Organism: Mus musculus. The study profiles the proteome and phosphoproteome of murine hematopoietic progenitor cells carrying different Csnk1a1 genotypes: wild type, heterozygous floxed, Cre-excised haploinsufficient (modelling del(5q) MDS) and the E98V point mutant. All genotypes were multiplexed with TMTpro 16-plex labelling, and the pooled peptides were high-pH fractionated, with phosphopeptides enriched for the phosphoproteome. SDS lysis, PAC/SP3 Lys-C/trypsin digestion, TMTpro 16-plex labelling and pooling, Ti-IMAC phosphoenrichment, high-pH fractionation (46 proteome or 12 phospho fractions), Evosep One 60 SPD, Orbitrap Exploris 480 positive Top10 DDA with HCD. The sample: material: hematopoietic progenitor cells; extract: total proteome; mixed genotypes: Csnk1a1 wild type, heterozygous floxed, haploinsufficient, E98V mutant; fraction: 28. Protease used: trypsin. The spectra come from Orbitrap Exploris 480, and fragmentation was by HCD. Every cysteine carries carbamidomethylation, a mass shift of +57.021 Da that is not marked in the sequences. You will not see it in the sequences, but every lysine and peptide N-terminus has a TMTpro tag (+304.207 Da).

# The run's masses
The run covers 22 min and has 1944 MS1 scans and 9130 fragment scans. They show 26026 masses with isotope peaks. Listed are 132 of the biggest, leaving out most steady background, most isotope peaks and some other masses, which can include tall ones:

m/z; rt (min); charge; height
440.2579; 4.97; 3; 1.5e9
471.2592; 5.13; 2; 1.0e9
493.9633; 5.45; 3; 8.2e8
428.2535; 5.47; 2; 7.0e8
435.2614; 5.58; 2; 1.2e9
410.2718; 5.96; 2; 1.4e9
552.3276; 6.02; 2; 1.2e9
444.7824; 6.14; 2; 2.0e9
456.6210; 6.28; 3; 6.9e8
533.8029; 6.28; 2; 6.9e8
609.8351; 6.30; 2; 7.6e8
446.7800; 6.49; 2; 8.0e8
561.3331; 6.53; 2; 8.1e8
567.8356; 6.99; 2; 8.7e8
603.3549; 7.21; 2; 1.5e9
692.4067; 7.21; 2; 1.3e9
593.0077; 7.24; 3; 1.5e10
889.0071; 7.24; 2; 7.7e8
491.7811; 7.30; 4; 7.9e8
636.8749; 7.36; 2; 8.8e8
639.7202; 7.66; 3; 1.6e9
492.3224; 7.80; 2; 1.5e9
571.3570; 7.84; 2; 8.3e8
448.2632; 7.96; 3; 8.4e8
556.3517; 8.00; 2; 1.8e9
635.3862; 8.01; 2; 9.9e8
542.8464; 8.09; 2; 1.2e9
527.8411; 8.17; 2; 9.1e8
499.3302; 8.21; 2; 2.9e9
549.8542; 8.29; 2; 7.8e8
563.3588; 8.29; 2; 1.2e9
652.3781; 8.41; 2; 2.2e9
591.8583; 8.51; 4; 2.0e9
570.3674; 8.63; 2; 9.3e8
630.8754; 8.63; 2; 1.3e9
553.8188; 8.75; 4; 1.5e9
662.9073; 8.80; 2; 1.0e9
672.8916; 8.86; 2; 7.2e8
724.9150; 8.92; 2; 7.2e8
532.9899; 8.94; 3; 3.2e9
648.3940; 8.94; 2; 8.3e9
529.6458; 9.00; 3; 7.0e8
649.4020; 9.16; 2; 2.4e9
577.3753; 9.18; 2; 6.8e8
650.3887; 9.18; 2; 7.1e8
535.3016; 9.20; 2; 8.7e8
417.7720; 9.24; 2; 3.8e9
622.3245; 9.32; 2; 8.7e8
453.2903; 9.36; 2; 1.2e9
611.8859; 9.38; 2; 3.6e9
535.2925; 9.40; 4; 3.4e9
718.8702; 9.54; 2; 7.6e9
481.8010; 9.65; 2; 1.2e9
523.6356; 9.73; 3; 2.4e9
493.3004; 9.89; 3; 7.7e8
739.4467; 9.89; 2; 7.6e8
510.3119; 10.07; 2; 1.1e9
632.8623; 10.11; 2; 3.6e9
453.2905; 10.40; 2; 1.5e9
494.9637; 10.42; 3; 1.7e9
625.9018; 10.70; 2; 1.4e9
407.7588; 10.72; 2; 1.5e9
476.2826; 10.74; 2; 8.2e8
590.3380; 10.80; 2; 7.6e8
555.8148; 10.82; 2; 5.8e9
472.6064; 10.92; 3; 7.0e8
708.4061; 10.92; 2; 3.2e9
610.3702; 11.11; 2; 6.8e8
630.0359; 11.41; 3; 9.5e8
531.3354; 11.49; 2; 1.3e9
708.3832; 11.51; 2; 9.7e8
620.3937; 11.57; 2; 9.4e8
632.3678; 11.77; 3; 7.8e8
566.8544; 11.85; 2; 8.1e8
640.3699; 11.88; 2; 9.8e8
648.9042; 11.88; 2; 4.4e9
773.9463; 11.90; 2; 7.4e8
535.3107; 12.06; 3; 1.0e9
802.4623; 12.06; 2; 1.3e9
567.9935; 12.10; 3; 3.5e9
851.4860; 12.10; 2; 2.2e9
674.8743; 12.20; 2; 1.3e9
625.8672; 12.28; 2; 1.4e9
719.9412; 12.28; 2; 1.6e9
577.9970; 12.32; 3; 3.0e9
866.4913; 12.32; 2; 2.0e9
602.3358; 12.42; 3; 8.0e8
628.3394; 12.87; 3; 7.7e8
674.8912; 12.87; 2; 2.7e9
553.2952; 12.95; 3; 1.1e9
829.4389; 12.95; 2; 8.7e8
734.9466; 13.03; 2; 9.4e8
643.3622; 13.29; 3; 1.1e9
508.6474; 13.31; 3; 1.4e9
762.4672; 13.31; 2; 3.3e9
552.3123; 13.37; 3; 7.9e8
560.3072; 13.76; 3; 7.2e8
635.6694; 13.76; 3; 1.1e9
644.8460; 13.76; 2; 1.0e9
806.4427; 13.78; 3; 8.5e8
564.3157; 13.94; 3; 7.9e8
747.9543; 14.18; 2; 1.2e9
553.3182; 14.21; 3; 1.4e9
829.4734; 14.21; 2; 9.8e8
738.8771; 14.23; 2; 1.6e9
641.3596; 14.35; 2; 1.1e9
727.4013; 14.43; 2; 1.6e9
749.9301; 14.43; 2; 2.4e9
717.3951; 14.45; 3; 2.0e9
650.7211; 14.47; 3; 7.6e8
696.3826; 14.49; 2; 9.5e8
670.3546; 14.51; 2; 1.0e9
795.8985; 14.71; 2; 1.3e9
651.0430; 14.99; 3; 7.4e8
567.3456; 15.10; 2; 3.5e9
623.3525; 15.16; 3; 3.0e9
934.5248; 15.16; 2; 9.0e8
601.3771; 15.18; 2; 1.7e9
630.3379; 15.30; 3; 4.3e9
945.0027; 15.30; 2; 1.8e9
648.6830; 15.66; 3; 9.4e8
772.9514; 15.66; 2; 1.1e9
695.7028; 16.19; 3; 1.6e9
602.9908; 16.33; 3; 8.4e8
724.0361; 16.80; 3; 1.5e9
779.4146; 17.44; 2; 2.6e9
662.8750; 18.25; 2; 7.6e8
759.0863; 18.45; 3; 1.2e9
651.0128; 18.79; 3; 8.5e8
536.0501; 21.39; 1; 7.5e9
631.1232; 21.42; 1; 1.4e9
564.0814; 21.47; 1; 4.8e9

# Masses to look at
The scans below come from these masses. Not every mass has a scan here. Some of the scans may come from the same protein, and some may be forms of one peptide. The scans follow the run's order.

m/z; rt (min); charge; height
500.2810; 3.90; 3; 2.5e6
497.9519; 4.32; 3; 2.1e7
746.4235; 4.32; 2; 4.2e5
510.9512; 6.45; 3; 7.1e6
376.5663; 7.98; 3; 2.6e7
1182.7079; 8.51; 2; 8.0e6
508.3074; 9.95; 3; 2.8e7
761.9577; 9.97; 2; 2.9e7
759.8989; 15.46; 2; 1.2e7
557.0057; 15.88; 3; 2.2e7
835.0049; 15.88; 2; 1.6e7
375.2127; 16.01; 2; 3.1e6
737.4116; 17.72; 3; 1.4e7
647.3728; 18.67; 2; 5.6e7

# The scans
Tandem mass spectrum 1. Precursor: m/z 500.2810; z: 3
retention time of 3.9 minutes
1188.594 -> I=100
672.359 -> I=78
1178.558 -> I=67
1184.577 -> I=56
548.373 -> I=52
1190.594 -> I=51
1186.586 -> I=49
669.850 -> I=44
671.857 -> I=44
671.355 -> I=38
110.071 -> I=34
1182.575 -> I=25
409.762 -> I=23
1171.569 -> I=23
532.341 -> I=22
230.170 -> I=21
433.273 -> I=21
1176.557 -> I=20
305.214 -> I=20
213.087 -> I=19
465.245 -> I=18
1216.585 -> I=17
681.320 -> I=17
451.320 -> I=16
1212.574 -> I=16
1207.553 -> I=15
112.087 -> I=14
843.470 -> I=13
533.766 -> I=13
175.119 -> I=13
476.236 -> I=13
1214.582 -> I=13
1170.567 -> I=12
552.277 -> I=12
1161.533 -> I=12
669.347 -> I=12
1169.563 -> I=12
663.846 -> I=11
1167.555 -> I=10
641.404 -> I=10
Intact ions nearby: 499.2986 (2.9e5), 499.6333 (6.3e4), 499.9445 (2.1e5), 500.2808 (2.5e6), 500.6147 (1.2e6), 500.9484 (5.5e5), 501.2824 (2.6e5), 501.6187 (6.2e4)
Fragment annotation: 451.320 y1 +K, 548.373 y2 +P, 409.762 y4^2 +NR, 465.245 b1 +C, 552.277 b2 +S, 681.320 b3 +E, 476.236 b5^2 +NR, 112.087 R-NH3 immonium, 305.214 tag ion
Call: CSENRPK
Match confidence: moderate, 80%
Protein: High mobility group protein B2 (Hmgb2, P30681), if the peptide is right

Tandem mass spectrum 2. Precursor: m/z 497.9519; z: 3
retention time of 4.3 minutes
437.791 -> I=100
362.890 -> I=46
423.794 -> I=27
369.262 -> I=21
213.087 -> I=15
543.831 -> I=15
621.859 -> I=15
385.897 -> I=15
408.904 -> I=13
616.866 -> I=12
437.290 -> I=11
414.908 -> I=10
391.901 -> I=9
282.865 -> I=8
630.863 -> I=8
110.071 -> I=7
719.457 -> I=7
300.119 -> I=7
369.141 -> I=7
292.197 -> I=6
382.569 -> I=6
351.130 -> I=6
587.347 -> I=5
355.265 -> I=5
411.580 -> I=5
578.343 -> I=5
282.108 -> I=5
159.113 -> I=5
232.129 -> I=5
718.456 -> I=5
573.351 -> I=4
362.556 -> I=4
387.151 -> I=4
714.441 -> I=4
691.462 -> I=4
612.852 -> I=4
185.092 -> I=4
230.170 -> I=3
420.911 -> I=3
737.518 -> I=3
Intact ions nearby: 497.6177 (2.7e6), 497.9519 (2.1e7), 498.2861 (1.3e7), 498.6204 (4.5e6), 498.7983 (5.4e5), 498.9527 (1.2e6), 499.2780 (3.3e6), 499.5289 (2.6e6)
Fragment annotation: 232.129 y2 +VN, 737.518 b1 +K, 369.262 b1^2, 437.791 b2^2 +H, 543.831 b4^2 +PD, 587.347 b5^2 +S, 630.863 b6^2 +S, 578.343 b5-H2O^2, 621.859 b6-H2O^2, 185.092 internal PD-CO, 213.087 internal PD, 282.108 internal PDS-H2O, 300.119 internal PDS, 387.151 internal PDSS, 110.071 H immonium
Call: KHPDSSVN
Match confidence: strong, 95%
Protein: High mobility group protein B2 (Hmgb2, P30681)

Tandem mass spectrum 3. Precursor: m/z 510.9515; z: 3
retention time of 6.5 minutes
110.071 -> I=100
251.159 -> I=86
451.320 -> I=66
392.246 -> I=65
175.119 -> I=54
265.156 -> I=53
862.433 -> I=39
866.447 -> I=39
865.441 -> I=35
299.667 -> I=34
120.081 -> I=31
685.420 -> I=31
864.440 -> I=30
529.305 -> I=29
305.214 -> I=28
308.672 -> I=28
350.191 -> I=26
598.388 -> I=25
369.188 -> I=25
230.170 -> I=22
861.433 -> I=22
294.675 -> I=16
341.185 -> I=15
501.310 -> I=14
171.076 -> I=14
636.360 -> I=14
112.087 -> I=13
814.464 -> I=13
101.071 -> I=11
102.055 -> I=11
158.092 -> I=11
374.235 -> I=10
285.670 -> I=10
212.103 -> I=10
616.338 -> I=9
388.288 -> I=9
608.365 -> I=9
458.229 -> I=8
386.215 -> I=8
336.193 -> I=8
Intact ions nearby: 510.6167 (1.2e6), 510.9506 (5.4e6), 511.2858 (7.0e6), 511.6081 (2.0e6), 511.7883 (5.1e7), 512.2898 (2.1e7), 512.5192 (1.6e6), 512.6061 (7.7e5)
Fragment annotation: 451.320 y1 +K, 598.388 y2 +F, 685.420 y3 +S, 814.464 y4 +E, 392.246 b1 +S, 529.305 b2 +H, 265.156 b2^2, 616.338 b3 +S, 308.672 b3^2, 299.667 b3-H2O^2, 350.191 b4-H2O^2, 458.229 b6-H2O^2, 501.310 a2, 102.055 E immonium, 110.071 H immonium, 120.081 F immonium, 305.214 tag ion
Call: SHSTESFK
Match confidence: very strong, 99%
Protein: Zinc finger protein 131 (Znf131, Q8K3J5)

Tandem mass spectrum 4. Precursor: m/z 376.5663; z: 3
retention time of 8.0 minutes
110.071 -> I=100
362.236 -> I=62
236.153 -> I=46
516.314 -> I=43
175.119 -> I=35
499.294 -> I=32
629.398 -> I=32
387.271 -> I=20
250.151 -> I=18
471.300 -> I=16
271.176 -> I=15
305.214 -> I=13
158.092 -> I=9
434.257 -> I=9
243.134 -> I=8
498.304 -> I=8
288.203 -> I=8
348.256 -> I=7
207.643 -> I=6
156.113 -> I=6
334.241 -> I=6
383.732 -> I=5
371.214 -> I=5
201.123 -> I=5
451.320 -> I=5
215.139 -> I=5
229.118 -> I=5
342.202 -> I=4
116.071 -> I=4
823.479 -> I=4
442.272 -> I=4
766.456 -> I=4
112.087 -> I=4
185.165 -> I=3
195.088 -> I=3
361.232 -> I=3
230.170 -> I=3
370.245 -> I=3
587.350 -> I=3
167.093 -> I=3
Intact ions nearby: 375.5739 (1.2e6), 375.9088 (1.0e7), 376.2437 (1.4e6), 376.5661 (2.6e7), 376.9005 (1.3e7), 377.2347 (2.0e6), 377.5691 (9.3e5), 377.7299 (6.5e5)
Fragment annotation: 175.119 y1 +R, 288.203 y2 +L, 387.271 y3 +V, 516.314 y4 +E, 629.398 y5 +L, 766.456 y6 +H, 383.732 y6^2, 362.236 b1 +G, 499.294 b2 +H, 250.151 b2^2, 371.214 b4^2 +LE, 158.092 y1-NH3, 271.176 y2-NH3, 370.245 y3-NH3, 498.304 y4-H2O, 334.241 a1, 471.300 a2, 201.123 internal EV-CO, 215.139 internal LE-CO, 229.118 internal EV, 243.134 internal LE, 342.202 internal LEV, 110.071 H immonium, 112.087 R-NH3 immonium, 305.214 tag ion
Call: GHLEVLR
Match confidence: very strong, 99%
Protein: 2-5A-dependent ribonuclease (Rnasel, Q05921)

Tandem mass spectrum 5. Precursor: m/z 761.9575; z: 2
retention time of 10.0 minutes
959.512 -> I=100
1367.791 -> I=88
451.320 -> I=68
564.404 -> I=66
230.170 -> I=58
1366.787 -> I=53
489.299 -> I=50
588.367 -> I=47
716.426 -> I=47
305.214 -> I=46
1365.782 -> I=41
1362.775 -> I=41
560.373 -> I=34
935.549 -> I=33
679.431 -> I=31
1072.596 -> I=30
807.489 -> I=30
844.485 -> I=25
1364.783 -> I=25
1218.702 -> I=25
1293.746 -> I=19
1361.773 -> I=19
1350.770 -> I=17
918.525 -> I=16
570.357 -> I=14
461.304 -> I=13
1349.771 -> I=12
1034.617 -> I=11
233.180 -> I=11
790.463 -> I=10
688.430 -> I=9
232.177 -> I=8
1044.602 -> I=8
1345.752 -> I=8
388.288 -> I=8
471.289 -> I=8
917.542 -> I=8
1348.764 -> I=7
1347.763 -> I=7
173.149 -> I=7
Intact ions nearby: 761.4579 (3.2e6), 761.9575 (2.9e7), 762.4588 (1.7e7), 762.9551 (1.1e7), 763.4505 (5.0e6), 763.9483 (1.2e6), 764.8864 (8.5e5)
Fragment annotation: 451.320 y1 +K, 564.404 y2 +I, 679.431 y3 +D, 807.489 y4 +Q, 935.549 y5 +Q, 1034.617 y6 +V, 489.299 b2 +PS, 588.367 b3 +V, 716.426 b4 +Q, 844.485 b5 +Q, 959.512 b6 +D, 1072.596 b7 +I, 790.463 y4-NH3, 917.542 y5-H2O, 918.525 y5-NH3, 471.289 b2-H2O, 570.357 b3-H2O, 461.304 a2, 560.373 a3, 688.430 a4, 1044.602 a7, 305.214 tag ion
Call: PSVQQDIK
Match confidence: very strong, 99%
Protein: Endoplasmic reticulum chaperone BiP (Hspa5, P20029)

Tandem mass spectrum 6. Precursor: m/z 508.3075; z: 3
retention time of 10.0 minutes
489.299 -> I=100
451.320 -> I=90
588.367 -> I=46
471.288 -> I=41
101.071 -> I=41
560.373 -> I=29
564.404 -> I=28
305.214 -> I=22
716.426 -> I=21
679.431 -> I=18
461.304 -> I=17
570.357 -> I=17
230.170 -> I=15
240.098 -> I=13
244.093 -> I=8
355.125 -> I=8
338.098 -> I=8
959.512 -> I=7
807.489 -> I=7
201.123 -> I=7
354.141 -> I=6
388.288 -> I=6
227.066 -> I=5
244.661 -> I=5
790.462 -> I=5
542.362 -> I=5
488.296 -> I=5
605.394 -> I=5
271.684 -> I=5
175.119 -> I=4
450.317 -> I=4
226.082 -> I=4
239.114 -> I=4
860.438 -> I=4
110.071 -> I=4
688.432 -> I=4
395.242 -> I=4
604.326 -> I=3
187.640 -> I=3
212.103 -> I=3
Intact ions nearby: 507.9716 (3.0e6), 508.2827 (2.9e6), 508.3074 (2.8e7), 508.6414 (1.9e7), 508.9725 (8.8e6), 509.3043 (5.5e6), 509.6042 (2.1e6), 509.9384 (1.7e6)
The same neutral mass as scan 5, in a different charge state and at about the same time. Shared peaks include that scan's b2, b3, b4, b6, y1, y2, y3 and y4.
Fragment annotation: 451.320 y1 +K, 564.404 y2 +I, 679.431 y3 +D, 807.489 y4 +Q, 489.299 b2 +PS, 588.367 b3 +V, 716.426 b4 +Q, 959.512 b6 +QD, 790.462 y4-NH3, 395.242 y4-H2O^2, 471.288 b2-H2O, 570.357 b3-H2O, 461.304 a2, 560.373 a3, 688.432 a4, 244.093 internal QD, 101.071 Q immonium, 305.214 tag ion
Call: PSVQQDIK
Match confidence: very strong, 99%
Protein: Endoplasmic reticulum chaperone BiP (Hspa5, P20029)

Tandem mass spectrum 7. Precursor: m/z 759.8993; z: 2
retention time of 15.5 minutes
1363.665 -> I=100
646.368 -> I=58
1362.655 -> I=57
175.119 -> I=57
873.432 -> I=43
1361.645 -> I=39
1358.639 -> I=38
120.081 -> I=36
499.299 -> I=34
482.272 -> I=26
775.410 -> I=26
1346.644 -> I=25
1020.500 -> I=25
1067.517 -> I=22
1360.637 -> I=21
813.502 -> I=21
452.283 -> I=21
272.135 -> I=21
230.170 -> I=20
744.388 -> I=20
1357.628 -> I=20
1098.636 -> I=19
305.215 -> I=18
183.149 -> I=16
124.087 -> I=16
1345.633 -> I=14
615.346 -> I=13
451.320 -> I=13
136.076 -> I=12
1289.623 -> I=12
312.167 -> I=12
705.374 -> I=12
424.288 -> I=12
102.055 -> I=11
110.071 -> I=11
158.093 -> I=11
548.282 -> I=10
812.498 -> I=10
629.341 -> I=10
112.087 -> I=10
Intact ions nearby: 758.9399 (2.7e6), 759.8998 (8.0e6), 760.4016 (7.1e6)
Fragment annotation: 175.119 y1 +R, 499.299 y4 +PIN, 646.368 y5 +F, 775.410 y6 +E, 1067.517 y8 +YE, 452.283 b1 +F, 615.346 b2 +Y, 744.388 b3 +E, 873.432 b4 +E, 1020.500 b5 +F, 158.093 y1-NH3, 272.135 y2-NH3, 482.272 y4-NH3, 629.341 y5-NH3, 424.288 a1, 102.055 E immonium, 112.087 R-NH3 immonium, 120.081 F immonium, 136.076 Y immonium, 305.215 tag ion
Call: FYEEFPINR
Match confidence: very strong, 99%
Protein: N-acetylgalactosamine-6-sulfatase (Galns, Q571E4)

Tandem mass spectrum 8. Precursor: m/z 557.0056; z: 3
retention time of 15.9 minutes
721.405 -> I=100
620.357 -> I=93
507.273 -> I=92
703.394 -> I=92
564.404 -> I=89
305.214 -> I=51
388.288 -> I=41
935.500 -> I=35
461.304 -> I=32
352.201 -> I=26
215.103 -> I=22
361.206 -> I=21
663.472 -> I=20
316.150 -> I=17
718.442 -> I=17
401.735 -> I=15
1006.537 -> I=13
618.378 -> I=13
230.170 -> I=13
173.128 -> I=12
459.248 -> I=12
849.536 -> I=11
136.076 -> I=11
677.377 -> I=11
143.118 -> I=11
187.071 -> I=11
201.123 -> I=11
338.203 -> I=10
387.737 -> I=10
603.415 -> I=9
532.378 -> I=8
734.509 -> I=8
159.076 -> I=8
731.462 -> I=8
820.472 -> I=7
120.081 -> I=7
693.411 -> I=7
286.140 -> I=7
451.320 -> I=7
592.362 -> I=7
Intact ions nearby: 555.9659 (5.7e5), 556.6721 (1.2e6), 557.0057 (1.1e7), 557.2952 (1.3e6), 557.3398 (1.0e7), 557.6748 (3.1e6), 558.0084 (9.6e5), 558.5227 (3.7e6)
Fragment annotation: 564.404 y2 +KL, 663.472 y3 +V, 734.509 y4 +A, 849.536 y5 +D, 507.273 b2 +SD, 620.357 b3 +L, 721.405 b4 +T, 820.472 b5 +V, 935.500 b6 +D, 1006.537 b7 +A, 703.394 b4-H2O, 592.362 a3, 693.411 a4, 159.076 internal DA-CO, 173.128 internal TV-CO, 187.071 internal DA, 201.123 internal TV, 215.103 internal VD, 286.140 internal VDA, 316.150 internal TVD, 532.378 internal VK, 603.415 internal AVK, 718.442 internal DAVK, 305.214 tag ion
Call: SDLTVDAVKL
Match confidence: very strong, 99%
Protein: RRP12-like protein (Rrp12, Q6P5B0)

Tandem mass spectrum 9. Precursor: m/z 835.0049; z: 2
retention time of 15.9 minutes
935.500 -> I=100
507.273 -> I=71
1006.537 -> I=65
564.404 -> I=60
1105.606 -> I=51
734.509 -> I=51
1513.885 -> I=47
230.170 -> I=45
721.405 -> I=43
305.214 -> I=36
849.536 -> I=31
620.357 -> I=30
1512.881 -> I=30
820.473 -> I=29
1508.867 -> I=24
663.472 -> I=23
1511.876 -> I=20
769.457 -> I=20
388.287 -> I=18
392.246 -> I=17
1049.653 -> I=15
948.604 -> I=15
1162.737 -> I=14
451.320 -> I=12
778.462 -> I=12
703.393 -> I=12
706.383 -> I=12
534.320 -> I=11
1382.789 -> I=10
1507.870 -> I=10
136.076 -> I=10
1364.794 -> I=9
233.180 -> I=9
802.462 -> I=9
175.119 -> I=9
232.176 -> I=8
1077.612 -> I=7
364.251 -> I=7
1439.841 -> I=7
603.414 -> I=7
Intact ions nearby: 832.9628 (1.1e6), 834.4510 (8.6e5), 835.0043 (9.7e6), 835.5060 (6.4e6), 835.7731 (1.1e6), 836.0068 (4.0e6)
Same neutral mass as scan 8, in a different charge state and at about the same time. The peaks in common include scan 8's b4, b5, b6, b7, y2, y3, y4 and y5.
Fragment annotation: 564.404 y2 +KL, 663.472 y3 +V, 734.509 y4 +A, 849.536 y5 +D, 948.604 y6 +V, 1049.653 y7 +T, 1162.737 y8 +L, 392.246 b1 +S, 507.273 b2 +D, 620.357 b3 +L, 721.405 b4 +T, 820.473 b5 +V, 935.500 b6 +D, 1006.537 b7 +A, 1105.606 b8 +V, 769.457 b9^2 +K, 703.393 b4-H2O, 802.462 b5-H2O, 364.251 a1, 1077.612 a8, 603.414 internal AVK, 305.214 tag ion
Call: SDLTVDAVKL
Match confidence: very strong, 99%
Protein: RRP12-like protein (Rrp12, Q6P5B0)

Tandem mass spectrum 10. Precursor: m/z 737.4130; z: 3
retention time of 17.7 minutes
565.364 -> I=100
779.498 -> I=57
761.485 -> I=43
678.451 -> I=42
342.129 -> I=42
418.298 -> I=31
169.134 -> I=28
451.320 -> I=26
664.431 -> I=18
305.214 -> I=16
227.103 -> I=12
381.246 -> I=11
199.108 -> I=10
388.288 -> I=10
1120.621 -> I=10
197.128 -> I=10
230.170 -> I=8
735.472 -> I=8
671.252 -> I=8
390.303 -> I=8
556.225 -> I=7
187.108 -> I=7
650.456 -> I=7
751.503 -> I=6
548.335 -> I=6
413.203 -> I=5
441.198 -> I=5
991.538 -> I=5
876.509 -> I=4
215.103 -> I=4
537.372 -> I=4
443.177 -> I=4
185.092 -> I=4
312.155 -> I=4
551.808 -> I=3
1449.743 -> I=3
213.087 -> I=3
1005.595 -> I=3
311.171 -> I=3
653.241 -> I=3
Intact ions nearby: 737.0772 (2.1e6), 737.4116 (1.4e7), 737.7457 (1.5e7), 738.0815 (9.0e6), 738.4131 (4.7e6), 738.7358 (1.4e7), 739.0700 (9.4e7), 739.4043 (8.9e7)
Fragment annotation: 451.320 y1 +K, 664.431 y3 +VN, 761.485 y4 +P, 381.246 y4^2, 876.509 y5 +D, 991.538 y6 +D, 418.298 b1 +L, 565.364 b2 +F, 678.451 b3 +L, 779.498 b4 +T, 1005.595 b6 +PE, 1120.621 b7 +D, 1449.743 b10 +VDD, 548.335 y2-NH3, 390.303 a1, 537.372 a2, 650.456 a3, 751.503 a4, 169.134 internal PV-CO, 185.092 internal DP-CO, 187.108 internal DV-CO, 197.128 internal PV, 199.108 internal TP, 213.087 internal DP, 215.103 internal DV, 227.103 internal PE, 311.171 internal PVN, 312.155 internal DPV, 342.129 internal PED, 441.198 internal PEDV, 443.177 internal TPED, 556.225 internal PEDVD, 671.252 internal PEDVDD, 305.214 tag ion
Call: LFLTPEDVDDPVNK
Match confidence: very strong, 99%
Protein: Pseudouridylate synthase PUS7L (Pus7l, Q8CE46)

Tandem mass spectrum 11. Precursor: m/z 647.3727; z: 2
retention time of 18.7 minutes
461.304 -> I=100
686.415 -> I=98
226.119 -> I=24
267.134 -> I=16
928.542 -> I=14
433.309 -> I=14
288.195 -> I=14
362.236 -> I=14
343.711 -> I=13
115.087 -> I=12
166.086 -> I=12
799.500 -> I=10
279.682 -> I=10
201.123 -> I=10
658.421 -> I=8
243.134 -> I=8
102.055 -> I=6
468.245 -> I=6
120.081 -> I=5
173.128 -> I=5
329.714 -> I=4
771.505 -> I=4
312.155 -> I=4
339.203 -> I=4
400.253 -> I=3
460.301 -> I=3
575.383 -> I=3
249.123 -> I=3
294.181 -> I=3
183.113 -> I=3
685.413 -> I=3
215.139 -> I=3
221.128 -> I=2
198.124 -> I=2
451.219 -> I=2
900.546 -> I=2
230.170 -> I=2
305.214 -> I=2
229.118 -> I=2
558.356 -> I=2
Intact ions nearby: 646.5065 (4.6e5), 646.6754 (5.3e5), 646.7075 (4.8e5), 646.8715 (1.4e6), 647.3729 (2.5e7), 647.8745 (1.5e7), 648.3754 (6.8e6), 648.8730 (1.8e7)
Fragment annotation: 166.086 y1 +F, 267.134 y2 +T, 362.236 b1 +G, 461.304 b2 +V, 558.356 b3 +P, 686.415 b4 +Q, 799.500 b5 +I, 928.542 b6 +E, 249.123 y2-H2O, 433.309 a2, 658.421 a4, 771.505 a5, 900.546 a6, 173.128 internal VT-CO, 183.113 internal VT-H2O, 198.124 internal PQ-CO, 201.123 internal VT, 215.139 internal IE-CO, 226.119 internal PQ, 229.118 internal EV, 243.134 internal IE, 339.203 internal PQI, 468.245 internal PQIE, 102.055 E immonium, 120.081 F immonium, 305.214 tag ion
Call: GVPQIEVTF
Match confidence: very strong, 99%
Protein: Endoplasmic reticulum chaperone BiP (Hspa5, P20029) (or a close relative)

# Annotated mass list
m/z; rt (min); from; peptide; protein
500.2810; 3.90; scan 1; CSENRPK (uncertain); Hmgb2, if the peptide is right
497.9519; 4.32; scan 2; KHPDSSVN; Hmgb2
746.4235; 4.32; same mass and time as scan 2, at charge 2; KHPDSSVN; Hmgb2
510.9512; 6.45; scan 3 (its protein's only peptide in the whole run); SHSTESFK; Znf131 (rests on one peptide)
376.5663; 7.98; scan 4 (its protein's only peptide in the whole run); GHLEVLR; Rnasel (rests on one peptide)
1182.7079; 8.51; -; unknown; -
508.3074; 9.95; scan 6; PSVQQDIK; Hspa5
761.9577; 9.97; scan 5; PSVQQDIK; Hspa5
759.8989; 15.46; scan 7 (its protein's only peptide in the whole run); FYEEFPINR; Galns (rests on one peptide)
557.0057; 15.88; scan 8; SDLTVDAVKL; Rrp12
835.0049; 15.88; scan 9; SDLTVDAVKL; Rrp12
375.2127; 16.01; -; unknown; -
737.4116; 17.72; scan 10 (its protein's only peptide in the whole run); LFLTPEDVDDPVNK; Pus7l (rests on one peptide)
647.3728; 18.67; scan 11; GVPQIEVTF; Hspa5 (or a close relative)

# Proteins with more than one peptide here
- Scans 5, 6 and 11: 2 peptides of Endoplasmic reticulum chaperone BiP (Hspa5, P20029). These scans cover residues 107-114 and 494-502 of its 655 residues. 1 of the peptides could also come from a close relative.